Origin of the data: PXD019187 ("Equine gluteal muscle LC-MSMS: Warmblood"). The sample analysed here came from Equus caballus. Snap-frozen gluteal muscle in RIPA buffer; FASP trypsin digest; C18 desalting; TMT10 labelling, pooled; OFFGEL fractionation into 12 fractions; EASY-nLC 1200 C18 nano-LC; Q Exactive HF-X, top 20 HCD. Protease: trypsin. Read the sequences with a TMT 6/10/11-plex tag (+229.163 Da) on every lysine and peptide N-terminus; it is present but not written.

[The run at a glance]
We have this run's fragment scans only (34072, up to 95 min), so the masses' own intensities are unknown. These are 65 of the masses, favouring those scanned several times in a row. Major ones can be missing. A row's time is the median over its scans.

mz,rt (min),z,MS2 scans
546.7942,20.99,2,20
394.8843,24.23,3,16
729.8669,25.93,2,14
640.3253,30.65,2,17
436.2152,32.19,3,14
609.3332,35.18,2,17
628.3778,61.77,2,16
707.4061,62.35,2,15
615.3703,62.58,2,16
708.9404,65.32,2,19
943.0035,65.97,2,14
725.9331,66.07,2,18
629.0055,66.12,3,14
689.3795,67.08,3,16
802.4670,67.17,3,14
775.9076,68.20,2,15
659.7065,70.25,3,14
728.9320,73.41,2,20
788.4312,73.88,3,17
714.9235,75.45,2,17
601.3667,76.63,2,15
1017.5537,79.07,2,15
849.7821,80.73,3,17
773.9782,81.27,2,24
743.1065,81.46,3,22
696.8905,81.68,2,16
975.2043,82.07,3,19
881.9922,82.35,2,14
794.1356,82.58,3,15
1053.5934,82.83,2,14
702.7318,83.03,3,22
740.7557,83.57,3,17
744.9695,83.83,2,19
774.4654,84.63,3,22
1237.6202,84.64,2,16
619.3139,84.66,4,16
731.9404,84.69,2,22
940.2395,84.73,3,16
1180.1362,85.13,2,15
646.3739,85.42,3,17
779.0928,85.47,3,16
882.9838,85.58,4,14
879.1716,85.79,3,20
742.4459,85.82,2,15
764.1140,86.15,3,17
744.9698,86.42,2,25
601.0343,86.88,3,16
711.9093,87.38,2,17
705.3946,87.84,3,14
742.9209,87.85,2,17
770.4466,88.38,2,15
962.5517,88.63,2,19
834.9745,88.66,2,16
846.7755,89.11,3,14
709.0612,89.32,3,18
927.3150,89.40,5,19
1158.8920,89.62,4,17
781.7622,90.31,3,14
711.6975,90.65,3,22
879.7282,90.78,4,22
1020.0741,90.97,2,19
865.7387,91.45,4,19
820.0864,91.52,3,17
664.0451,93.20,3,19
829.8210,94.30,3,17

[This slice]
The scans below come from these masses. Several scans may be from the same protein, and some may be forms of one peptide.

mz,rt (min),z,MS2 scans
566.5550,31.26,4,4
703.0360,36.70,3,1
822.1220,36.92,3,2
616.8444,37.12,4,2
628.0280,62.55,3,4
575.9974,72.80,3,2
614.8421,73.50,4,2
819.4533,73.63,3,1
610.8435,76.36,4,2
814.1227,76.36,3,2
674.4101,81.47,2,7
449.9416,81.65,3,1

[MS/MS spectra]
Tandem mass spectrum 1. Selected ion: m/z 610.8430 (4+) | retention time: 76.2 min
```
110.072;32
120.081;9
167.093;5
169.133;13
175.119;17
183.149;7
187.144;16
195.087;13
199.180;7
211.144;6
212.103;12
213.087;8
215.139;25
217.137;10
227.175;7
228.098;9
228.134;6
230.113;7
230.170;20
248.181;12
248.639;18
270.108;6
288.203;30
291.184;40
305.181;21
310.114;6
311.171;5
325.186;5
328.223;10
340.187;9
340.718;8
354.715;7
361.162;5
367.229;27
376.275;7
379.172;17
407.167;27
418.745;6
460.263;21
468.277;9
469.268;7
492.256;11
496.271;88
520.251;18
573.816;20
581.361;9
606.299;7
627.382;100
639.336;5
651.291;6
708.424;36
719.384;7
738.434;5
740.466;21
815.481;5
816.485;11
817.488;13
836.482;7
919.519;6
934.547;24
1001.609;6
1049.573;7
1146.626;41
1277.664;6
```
Best hit: HEIVQTLLMPDGHIPLEIR
ID confidence: secure
Could also be: none close
Peak labels: 627.382 [y5] | 496.271 [b2] | 1146.626 [y10] | 708.424 [b4] | 110.072 [immonium H] | 288.203 [y2] | 367.229 [b1] | 407.167 [int. PDGH] | 215.139 [int. TL] | 934.547 [y8] | 460.263 [b6-H2O^2] | 740.466 [y6] | 305.181 [b3^2] | 573.816 [y10^2] | 230.170 [cleaved tag] | 520.251 [int. PDGHI] | 248.639 [b2^2] | 175.119 [y1] | 187.144 [int. TL-CO] | 195.087 [int. GH] | 212.103 [int. QT-H2O] | 328.223 [int. TLL] | 340.187 [int. PLE] | 468.277 [a2] | 581.361 [a3] | 213.087 [int. PD] | 1049.573 [y9] | 230.113 [int. QT] | 199.180 [int. LL-CO] | 836.482 [b5] | 354.715 [b4^2] | 183.149 [int. IP-CO] | 469.268 [b6^2] | 227.175 [int. LL] | 418.745 [b5^2] | 919.519 [b6-H2O] | 228.134 [int. VQ] | 1277.664 [y11] | 211.144 [int. IP] | 270.108 [int. PDG] | 310.114 [int. DGH] | 639.336 [y11^2] | 167.093 [int. GH-CO]

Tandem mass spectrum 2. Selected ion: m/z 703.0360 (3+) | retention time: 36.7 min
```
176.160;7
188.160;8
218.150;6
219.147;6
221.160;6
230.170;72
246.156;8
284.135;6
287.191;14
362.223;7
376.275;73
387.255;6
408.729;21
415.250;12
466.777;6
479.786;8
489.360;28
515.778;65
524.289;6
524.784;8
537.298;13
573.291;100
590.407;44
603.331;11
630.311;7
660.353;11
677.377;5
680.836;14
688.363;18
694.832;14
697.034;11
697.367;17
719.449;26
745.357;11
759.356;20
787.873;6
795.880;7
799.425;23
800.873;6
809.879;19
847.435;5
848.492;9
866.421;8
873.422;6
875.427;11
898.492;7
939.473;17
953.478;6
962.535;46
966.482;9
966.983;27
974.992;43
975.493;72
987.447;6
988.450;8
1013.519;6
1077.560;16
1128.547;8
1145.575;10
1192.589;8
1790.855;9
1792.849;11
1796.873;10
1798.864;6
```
Best hit: GQTSGRVDDNEETIK
ID confidence: secure
Could also be: none close
Peak labels: 573.291 [b9^2] | 376.275 [y1] | 230.170 [cleaved tag] | 515.778 [b8^2] | 962.535 [y6] | 590.407 [y3] | 489.360 [y2] | 719.449 [y4] | 799.425 [b6-NH3] | 408.729 [b6^2] | 759.356 [b12^2] | 809.879 [b13^2] | 697.367 [p-NH3^3] | 1077.560 [y7] | 287.191 [b1] | 694.832 [b11^2] | 415.250 [b2] | 697.034 [p-H2O^3] | 603.331 [b4] | 660.353 [b5] | 1145.575 [b9] | 848.492 [y5] | 866.421 [b14^2] | 1128.547 [b9-NH3] | 1192.589 [y8] | 630.311 [b10^2] | 898.492 [b7-NH3] | 800.873 [b13-H2O^2] | 387.255 [a2] | 1013.519 [b8-NH3]

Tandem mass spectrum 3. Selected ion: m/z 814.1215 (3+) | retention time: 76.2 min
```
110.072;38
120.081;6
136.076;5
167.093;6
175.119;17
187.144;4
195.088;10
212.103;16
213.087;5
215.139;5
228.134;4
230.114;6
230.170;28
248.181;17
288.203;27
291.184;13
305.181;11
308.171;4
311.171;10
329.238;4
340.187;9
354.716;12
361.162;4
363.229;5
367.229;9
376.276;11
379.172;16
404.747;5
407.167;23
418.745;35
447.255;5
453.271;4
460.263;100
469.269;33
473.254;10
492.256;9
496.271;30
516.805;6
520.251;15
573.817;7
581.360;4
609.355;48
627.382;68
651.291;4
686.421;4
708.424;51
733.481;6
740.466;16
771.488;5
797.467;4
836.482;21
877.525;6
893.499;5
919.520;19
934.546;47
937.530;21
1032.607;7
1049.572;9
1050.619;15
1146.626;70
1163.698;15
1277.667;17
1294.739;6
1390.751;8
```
Same neutral mass as scan 1, at another charge and at about the same time. The peaks in common include scan 1's y2, y5, y6, y8, y9, y10, y10^2 and y11.
Best hit: HEIVQTLLMPDGHIPLEIR
ID confidence: secure
Could also be: none close
Peak labels: 460.263 [b6-H2O^2] | 1146.626 [y10] | 627.382 [y5] | 708.424 [b4] | 609.355 [b3] | 934.546 [y8] | 110.072 [immonium H] | 418.745 [b5^2] | 469.269 [b6^2] | 496.271 [b2] | 230.170 [cleaved tag] | 288.203 [y2] | 407.167 [int. PDGH] | 937.530 [b6] | 836.482 [b5] | 919.520 [b6-H2O] | 1277.667 [y11] | 175.119 [y1] | 212.103 [int. QT-H2O] | 740.466 [y6] | 1050.619 [b7] | 520.251 [int. PDGHI] | 1163.698 [b8] | 354.716 [b4^2] | 305.181 [b3^2] | 195.088 [int. GH] | 367.229 [b1] | 340.187 [int. PLE] | 1049.572 [y9] | 1390.751 [y12] | 573.817 [y10^2] | 1032.607 [b7-H2O] | 877.525 [y7] | 516.805 [b7-H2O^2] | 167.093 [int. GH-CO] | 1294.739 [b9] | 230.114 [int. QT] | 213.087 [int. PD] | 215.139 [int. TL] | 308.171 [int. GHI] | 187.144 [int. TL-CO] | 453.271 [int. IPLE] | 581.360 [a3] | 228.134 [int. VQ]

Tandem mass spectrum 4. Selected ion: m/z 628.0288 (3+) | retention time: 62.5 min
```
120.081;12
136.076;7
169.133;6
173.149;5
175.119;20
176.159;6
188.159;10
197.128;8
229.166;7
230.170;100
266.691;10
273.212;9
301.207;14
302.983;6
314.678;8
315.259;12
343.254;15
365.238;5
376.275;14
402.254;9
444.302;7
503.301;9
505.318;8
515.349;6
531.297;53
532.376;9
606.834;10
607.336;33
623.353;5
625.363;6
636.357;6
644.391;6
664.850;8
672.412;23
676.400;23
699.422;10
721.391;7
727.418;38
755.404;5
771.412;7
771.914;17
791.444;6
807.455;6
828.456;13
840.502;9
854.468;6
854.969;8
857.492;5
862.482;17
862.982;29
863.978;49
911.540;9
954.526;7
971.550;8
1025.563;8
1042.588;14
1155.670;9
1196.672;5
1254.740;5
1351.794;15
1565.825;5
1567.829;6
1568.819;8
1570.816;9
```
Best hit: ATEPVIAFYEKR
ID confidence: secure
Could also be: none close
Peak labels: 230.170 [cleaved tag] | 531.297 [b3] | 727.418 [b5] | 676.400 [y9^2] | 175.119 [y1] | 1351.794 [y9] | 1042.588 [y6] | 301.207 [b1] | 120.081 [immonium F] | 699.422 [a5] | 266.691 [y2^2] | 840.502 [b6] | 1155.670 [y7] | 402.254 [b2] | 273.212 [a1] | 911.540 [b7] | 503.301 [a3] | 532.376 [y2] | 1025.563 [y6-NH3] | 971.550 [y5] | 136.076 [immonium Y] | 954.526 [y5-NH3] | 807.455 [y4-NH3] | 791.444 [y11^2] | 644.391 [y3-NH3] | 515.349 [y2-NH3] | 1254.740 [y8]

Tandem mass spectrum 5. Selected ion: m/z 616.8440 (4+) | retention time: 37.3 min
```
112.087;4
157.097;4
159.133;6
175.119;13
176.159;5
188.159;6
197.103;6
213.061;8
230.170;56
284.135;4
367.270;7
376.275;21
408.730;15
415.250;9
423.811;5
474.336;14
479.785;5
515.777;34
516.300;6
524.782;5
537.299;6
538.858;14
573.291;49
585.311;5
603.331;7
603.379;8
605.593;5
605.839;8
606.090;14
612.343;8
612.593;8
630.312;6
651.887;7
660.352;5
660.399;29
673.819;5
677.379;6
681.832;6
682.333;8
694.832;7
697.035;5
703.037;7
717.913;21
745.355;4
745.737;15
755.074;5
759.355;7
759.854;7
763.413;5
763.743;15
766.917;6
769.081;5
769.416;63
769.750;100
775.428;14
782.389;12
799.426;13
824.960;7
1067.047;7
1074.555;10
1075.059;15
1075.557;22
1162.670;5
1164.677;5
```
Against scan 2, the neutral mass is about 357.26 Da heavier. Shared peaks include that scan's b5, b6^2, b8^2, b9^2, b10^2, b11^2, b12^2 and y1.
Best hit: GQTSGRVDDNEETIKK
ID confidence: secure
Could also be: none close
Peak labels: 230.170 [cleaved tag] | 573.291 [b9^2] | 515.777 [b8^2] | 660.399 [y7^2] | 717.913 [y8^2] | 376.275 [y1] | 408.730 [b6^2] | 474.336 [y4^2] | 538.858 [y5^2] | 775.428 [y9^2] | 799.426 [b6-NH3] | 415.250 [b2] | 612.593 [p-NH3^4] | 603.379 [y6^2] | 612.343 [p-H2O^4] | 824.960 [y10^2] | 603.331 [b4] | 694.832 [b11^2] | 651.887 [y7-NH3^2] | 759.854 [b12^2 isotope] | 367.270 [y2^2] | 759.355 [b12^2] | 630.312 [b10^2] | 766.917 [y9-NH3^2] | 516.300 [b3] | 423.811 [y3^2] | 697.035 [b15^3] | 660.352 [b5] | 112.087 [immonium R-NH3]

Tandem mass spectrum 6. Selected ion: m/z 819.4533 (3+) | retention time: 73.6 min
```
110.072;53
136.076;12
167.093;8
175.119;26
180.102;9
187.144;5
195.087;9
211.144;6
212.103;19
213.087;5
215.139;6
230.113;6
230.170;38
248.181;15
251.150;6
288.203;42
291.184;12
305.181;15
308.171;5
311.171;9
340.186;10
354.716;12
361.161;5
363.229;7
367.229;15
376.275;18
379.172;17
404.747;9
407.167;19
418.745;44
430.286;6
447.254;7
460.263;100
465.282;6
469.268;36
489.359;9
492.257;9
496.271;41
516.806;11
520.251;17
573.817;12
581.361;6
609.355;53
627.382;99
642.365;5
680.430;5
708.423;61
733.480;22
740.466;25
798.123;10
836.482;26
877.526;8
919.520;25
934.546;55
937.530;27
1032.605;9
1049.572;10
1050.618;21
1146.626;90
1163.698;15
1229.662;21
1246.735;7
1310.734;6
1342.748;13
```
Against scan 1, this peptide measures about 16.00 Da heavier. Shared peaks include scan 1's y1, y2, y5, y6, y8, y9, y10 and y10^2.
Best hit: HEIVQTLLM[+15.9949]PDGHIPLEIR
ID confidence: secure
Could also be: none close
Peak labels: 460.263 [b6-H2O^2] | 627.382 [y5] | 1146.626 [y10] | 708.423 [b4] | 934.546 [y8] | 609.355 [b3] | 110.072 [immonium H] | 418.745 [b5^2] | 288.203 [y2] | 496.271 [b2] | 230.170 [cleaved tag] | 469.268 [b6^2] | 937.530 [b6] | 175.119 [y1] | 836.482 [b5] | 740.466 [y6] | 919.520 [b6-H2O] | 1229.662 [y11-CH4SO] | 1050.618 [b7] | 407.167 [int. PDGH] | 212.103 [int. QT-H2O] | 520.251 [int. PDGHI] | 305.181 [b3^2] | 1163.698 [b8] | 367.229 [b1] | 1342.748 [y12-CH4SO] | 354.716 [b4^2] | 573.817 [y10^2] | 516.806 [b7-H2O^2] | 798.123 [p-CH4SO^3] | 340.186 [int. PLE] | 1049.572 [y9] | 1032.605 [b7-H2O] | 195.087 [int. GH] | 167.093 [int. GH-CO] | 877.526 [y7] | 1246.735 [b9-CH4SO] | 215.139 [int. TL] | 251.150 [int. HI] | 230.113 [int. QT] | 581.361 [a3] | 211.144 [int. IP] | 1310.734 [b9] | 308.171 [int. GHI] | 213.087 [int. PD] | 187.144 [int. TL-CO] | 680.430 [a4]

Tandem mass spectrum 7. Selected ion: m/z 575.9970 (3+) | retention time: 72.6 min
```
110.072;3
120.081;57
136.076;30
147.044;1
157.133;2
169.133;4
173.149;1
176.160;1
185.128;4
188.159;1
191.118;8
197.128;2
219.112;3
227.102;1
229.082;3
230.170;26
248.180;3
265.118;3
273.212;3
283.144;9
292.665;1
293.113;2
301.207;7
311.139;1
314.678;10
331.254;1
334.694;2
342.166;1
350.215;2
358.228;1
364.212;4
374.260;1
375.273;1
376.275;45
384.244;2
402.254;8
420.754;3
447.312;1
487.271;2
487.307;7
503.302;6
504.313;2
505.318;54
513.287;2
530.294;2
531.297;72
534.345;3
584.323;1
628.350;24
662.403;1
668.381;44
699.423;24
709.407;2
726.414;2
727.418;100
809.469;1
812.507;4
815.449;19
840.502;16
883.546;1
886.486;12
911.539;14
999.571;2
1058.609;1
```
Relative to scan 4, this peptide measures about 156.10 Da lighter. The peaks in common include scan 4's b1, b2, b3, b5, b6 and b7. Moved by the same mass: scan 4's y2 to 376.275 (y1 here), y5 to 815.449 (y4 here), y6 to 886.486 (y5 here), y7 to 999.571 (y6 here).
Best hit: ATEPVIAFYEK
ID confidence: secure
Could also be: none close
Peak labels: 727.418 [b5] | 531.297 [b3] | 120.081 [immonium F] | 505.318 [y2] | 376.275 [y1] | 668.381 [y3] | 136.076 [immonium Y] | 230.170 [cleaved tag] | 699.423 [a5] | 628.350 [b4] | 815.449 [y4] | 840.502 [b6] | 911.539 [b7] | 886.486 [y5] | 283.144 [int. FY-CO] | 402.254 [b2] | 191.118 [int. AF-CO] | 487.307 [y2-H2O] | 301.207 [b1] | 503.302 [a3] | 812.507 [a6] | 169.133 [int. PV-CO] | 185.128 [int. IA] | 265.118 [int. YE-CO] | 273.212 [a1] | 219.112 [int. AF] | 157.133 [int. IA-CO] | 999.571 [y6] | 513.287 [b3-H2O] | 709.407 [b5-H2O] | 293.113 [int. YE] | 197.128 [int. PV] | 384.244 [b2-H2O] | 334.694 [y3^2] | 311.139 [int. FY] | 374.260 [a2] | 883.546 [a7] | 1058.609 [b8] | 227.102 [int. EP]

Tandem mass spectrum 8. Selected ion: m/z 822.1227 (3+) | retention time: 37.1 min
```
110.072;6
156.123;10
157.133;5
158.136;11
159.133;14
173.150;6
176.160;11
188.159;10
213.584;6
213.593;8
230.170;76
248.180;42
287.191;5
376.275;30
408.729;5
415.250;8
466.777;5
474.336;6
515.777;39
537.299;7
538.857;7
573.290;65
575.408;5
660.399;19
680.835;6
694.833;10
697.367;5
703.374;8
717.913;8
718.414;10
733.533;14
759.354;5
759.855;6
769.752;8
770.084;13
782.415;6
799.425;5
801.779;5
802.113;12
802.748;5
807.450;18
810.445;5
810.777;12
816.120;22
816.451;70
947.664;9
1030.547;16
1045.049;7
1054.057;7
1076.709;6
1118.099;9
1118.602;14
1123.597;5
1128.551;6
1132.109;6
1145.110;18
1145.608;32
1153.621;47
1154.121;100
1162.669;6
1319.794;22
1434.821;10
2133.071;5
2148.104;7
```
Same neutral mass as scan 5, in a different charge state and at about the same time. The peaks in common include that scan's b9^2, b11^2, b12^2, y1, y4^2, y5^2, y7^2 and y8^2.
Best hit: GQTSGRVDDNEETIKK
ID confidence: secure
Could also be: none close
Peak labels: 230.170 [cleaved tag] | 816.451 [b6] | 573.290 [b9^2] | 515.777 [b8^2] | 376.275 [y1] | 1319.794 [y7] | 816.120 [p-H2O^3] | 660.399 [y7^2] | 1030.547 [b8] | 733.533 [y2] | 694.833 [b11^2] | 1434.821 [y8] | 718.414 [y8^2 isotope] | 947.664 [y4] | 717.913 [y8^2] | 415.250 [b2] | 538.857 [y5^2] | 1045.049 [b15^2] | 1076.709 [y5] | 759.855 [b12^2 isotope] | 474.336 [y4^2] | 1128.551 [b9-NH3] | 287.191 [b1] | 408.729 [b6^2] | 799.425 [b6-NH3] | 759.354 [b12^2]

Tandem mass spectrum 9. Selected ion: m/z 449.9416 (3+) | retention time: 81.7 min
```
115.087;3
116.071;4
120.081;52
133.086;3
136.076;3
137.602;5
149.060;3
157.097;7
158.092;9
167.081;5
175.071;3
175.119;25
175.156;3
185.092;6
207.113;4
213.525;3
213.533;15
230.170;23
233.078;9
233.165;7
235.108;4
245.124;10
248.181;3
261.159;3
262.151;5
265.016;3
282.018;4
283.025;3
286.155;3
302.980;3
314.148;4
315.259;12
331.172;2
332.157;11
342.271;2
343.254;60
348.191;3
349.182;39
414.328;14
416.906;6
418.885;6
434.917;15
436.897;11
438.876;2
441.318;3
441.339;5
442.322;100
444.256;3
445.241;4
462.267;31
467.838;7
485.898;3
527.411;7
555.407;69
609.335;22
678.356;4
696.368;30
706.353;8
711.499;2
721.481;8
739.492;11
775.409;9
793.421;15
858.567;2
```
Best hit: LVLPSFISSR
ID confidence: secure
Could also be: none close
Peak labels: 442.322 [b2] | 555.407 [b3] | 343.254 [b1] | 120.081 [immonium F] | 349.182 [y3] | 462.267 [y4] | 696.368 [y6] | 175.119 [y1] | 230.170 [cleaved tag] | 609.335 [y5] | 793.421 [y7] | 414.328 [a2] | 315.259 [a1] | 739.492 [b5] | 332.157 [y3-NH3] | 245.124 [y2-NH3] | 158.092 [y1-NH3] | 775.409 [y7-H2O] | 721.481 [b5-H2O] | 527.411 [a3] | 233.165 [int. FI-CO] | 157.097 [int. PS-CO] | 185.092 [int. PS] | 262.151 [y2] | 167.081 [int. PS-H2O] | 678.356 [y6-H2O] | 445.241 [y4-NH3] | 235.108 [int. SF] | 207.113 [int. SF-CO] | 175.071 [int. SS] | 348.191 [int. SFI] | 261.159 [int. FI] | 444.256 [y4-H2O] | 711.499 [a5] | 331.172 [y3-H2O]

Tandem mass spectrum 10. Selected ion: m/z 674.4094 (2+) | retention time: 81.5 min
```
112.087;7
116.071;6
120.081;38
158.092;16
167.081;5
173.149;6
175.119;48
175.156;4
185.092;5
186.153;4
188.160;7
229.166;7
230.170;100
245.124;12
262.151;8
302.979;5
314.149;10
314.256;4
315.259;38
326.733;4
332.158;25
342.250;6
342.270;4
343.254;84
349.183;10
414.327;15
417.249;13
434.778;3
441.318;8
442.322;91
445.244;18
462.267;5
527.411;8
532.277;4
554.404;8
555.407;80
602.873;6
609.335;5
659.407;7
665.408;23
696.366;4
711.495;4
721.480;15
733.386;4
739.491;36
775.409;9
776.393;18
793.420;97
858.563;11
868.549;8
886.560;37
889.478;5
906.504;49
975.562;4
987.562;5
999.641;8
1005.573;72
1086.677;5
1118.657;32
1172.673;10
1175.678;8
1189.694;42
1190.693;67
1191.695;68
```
The same neutral mass as scan 9, in a different charge state and at about the same time. The peaks in common include scan 9's b5, y1, y2, y3, y4, y5, y6 and y7.
Best hit: LVLPSFISSR
ID confidence: secure
Could also be: none close
Peak labels: 230.170 [cleaved tag] | 793.420 [y7] | 442.322 [b2] | 343.254 [b1] | 555.407 [b3] | 1005.573 [y9] | 906.504 [y8] | 175.119 [y1] | 315.259 [a1] | 120.081 [immonium F] | 886.560 [b6] | 739.491 [b5] | 332.158 [y3-NH3] | 665.408 [p-H2O^2] | 445.244 [y4-NH3] | 776.393 [y7-NH3] | 158.092 [y1-NH3] | 721.480 [b5-H2O] | 414.327 [a2] | 245.124 [y2-NH3] | 858.563 [a6] | 349.183 [y3] | 775.409 [y7-H2O] | 262.151 [y2] | 999.641 [b7] | 868.549 [b6-H2O] | 527.411 [a3] | 112.087 [immonium R-NH3] | 609.335 [y5] | 987.562 [y9-H2O] | 889.478 [y8-NH3] | 1086.677 [b8] | 462.267 [y4] | 167.081 [int. PS-H2O] | 185.092 [int. PS] | 532.277 [int. PSFIS] | 696.366 [y6] | 711.495 [a5]

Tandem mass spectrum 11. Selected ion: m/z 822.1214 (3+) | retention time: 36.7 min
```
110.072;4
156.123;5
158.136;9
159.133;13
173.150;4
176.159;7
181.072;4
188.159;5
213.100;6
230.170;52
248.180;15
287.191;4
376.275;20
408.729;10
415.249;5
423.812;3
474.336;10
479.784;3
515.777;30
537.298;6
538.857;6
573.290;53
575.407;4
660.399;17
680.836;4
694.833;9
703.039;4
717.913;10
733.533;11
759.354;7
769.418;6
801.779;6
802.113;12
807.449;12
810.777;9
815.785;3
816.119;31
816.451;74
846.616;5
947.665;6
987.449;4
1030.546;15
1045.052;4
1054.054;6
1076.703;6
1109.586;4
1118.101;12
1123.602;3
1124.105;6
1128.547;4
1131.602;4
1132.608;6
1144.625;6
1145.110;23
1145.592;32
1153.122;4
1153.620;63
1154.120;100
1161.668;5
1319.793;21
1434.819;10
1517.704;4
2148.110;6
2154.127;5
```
The same precursor as scan 8 and at about the same time. Recurring here: scan 8's y4, y4^2, y5, y5^2, y7, y7^2, y8 and y8^2.
Best hit: GQTSGRVDDNEETIKK
ID confidence: secure
Could also be: none close
Peak labels: 816.451 [b6] | 573.290 [b9^2] | 230.170 [cleaved tag] | 816.119 [p-H2O^3] | 515.777 [b8^2] | 1319.793 [y7] | 376.275 [y1] | 660.399 [y7^2] | 1030.546 [b8] | 733.533 [y2] | 717.913 [y8^2] | 474.336 [y4^2] | 408.729 [b6^2] | 1434.819 [y8] | 694.833 [b11^2] | 759.354 [b12^2] | 947.665 [y4] | 538.857 [y5^2] | 1076.703 [y5] | 415.249 [b2] | 846.616 [y3] | 1045.052 [b15^2] | 1128.547 [b9-NH3] | 1517.704 [b12] | 287.191 [b1] | 423.812 [y3^2]

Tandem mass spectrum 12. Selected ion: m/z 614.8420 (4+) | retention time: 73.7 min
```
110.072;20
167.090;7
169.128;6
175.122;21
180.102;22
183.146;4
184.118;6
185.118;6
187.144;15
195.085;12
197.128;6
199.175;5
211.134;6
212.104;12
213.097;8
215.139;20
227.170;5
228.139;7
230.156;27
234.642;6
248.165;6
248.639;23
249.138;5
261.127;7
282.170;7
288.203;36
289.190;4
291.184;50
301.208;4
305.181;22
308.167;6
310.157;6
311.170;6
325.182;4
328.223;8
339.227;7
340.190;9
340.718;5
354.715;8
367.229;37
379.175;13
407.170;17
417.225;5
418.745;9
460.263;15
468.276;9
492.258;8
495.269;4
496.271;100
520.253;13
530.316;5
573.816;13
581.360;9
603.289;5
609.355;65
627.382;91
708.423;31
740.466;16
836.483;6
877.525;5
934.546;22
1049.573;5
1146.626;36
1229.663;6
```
Same neutral mass as scan 6, in a different charge state and at about the same time. The peaks in common include scan 6's y2, y5, y6, y7, y8, y9, y10 and y10^2.
Best hit: HEIVQTLLM[+15.9949]PDGHIPLEIR
ID confidence: secure
Could also be: none close
Peak labels: 496.271 [b2] | 627.382 [y5] | 609.355 [b3] | 367.229 [b1] | 1146.626 [y10] | 288.203 [y2] | 708.423 [b4] | 248.639 [b2^2] | 305.181 [b3^2] | 934.546 [y8] | 215.139 [int. TL] | 110.072 [immonium H] | 407.170 [int. PDGH] | 740.466 [y6] | 187.144 [int. TL-CO] | 460.263 [b6-H2O^2] | 573.816 [y10^2] | 520.253 [int. PDGHI] | 195.085 [int. GH] | 468.276 [a2] | 581.360 [a3] | 418.745 [b5^2] | 328.223 [int. TLL] | 354.715 [b4^2] | 261.127 [int. LM[+15.9949]] | 197.128 [int. TL-H2O] | 184.118 [b1^2] | 836.483 [b5] | 1229.663 [y11-CH4SO] | 877.525 [y7] | 1049.573 [y9]

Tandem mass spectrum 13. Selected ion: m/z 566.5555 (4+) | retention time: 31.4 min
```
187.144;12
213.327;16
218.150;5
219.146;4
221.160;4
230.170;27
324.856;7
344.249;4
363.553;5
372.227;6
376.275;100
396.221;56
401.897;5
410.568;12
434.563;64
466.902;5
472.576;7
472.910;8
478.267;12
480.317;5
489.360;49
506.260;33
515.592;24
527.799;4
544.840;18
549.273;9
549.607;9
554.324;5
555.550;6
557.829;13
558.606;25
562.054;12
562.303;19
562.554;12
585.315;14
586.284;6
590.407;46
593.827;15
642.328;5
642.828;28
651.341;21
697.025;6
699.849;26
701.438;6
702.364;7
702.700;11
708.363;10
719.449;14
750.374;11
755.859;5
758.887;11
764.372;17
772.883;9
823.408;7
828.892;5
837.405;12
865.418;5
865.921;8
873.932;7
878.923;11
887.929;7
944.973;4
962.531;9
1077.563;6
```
Compared with scan 2, the neutral mass is about 156.11 Da heavier. Recurring here: scan 2's y1, y2, y3, y4, y6 and y7. Moved by the same mass, divided by the ion's charge: scan 2's b8^2 to 593.827 (b9^2 here), b9^2 to 651.341 (b10^2 here), b10^2 to 708.363 (b11^2 here), b11^2 to 772.883 (b12^2 here), b12^2 to 837.405 (b13^2 here).
Best hit: RGQTSGRVDDNEETIK
ID confidence: secure
Could also be: none close
Peak labels: 376.275 [y1] | 434.563 [b10^3] | 396.221 [b9^3] | 489.360 [y2] | 590.407 [y3] | 642.828 [b10-NH3^2] | 230.170 [cleaved tag] | 699.849 [b11-NH3^2] | 558.606 [b13^3] | 515.592 [b12^3] | 651.341 [b10^2] | 562.303 [p-NH3^4] | 764.372 [b12-NH3^2] | 593.827 [b9^2] | 585.315 [b9-NH3^2] | 719.449 [y4] | 562.554 [p-NH3^4 isotope] | 562.054 [p-H2O^4] | 837.405 [b13^2] | 478.267 [b7-NH3^2] | 878.923 [b14-H2O^2] | 708.363 [b11^2] | 772.883 [b12^2] | 962.531 [y6] | 472.910 [b11^3 isotope] | 324.856 [b7^3] | 887.929 [b14^2] | 472.576 [b11^3] | 1077.563 [y7] | 701.438 [y4-H2O] | 828.892 [b13-NH3^2] | 554.324 [b3-NH3] | 527.799 [b8-NH3^2]

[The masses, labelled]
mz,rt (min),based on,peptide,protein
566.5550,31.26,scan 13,RGQTSGRVDDNEETIK,AK1
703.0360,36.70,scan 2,GQTSGRVDDNEETIK,AK1
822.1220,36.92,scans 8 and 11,GQTSGRVDDNEETIKK,AK1
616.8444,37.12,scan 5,GQTSGRVDDNEETIKK,AK1
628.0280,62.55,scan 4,ATEPVIAFYEKR,AK1
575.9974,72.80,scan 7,ATEPVIAFYEK,AK1
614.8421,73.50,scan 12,HEIVQTLLM[+15.9949]PDGHIPLEIR,SELENBP1
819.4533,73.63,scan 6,HEIVQTLLM[+15.9949]PDGHIPLEIR,SELENBP1
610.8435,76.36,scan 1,HEIVQTLLMPDGHIPLEIR,SELENBP1
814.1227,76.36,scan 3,HEIVQTLLMPDGHIPLEIR,SELENBP1
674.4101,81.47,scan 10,LVLPSFISSR,SELENBP1
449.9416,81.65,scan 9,LVLPSFISSR,SELENBP1

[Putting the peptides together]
- Scans 1, 3, 6, 9, 10 and 12: 2 peptides of Methanethiol oxidase (SELENBP1, F7CI32). These scans cover residues 209-218 and 351-369 of its 632 residues.
- Scans 2, 4, 5, 7, 8, 11 and 13: 5 peptides of Adenylate kinase isoenzyme 1 (AK1, A0A3Q2IFY3). These scans cover residues 218-234 and 242-253 of its 280 residues.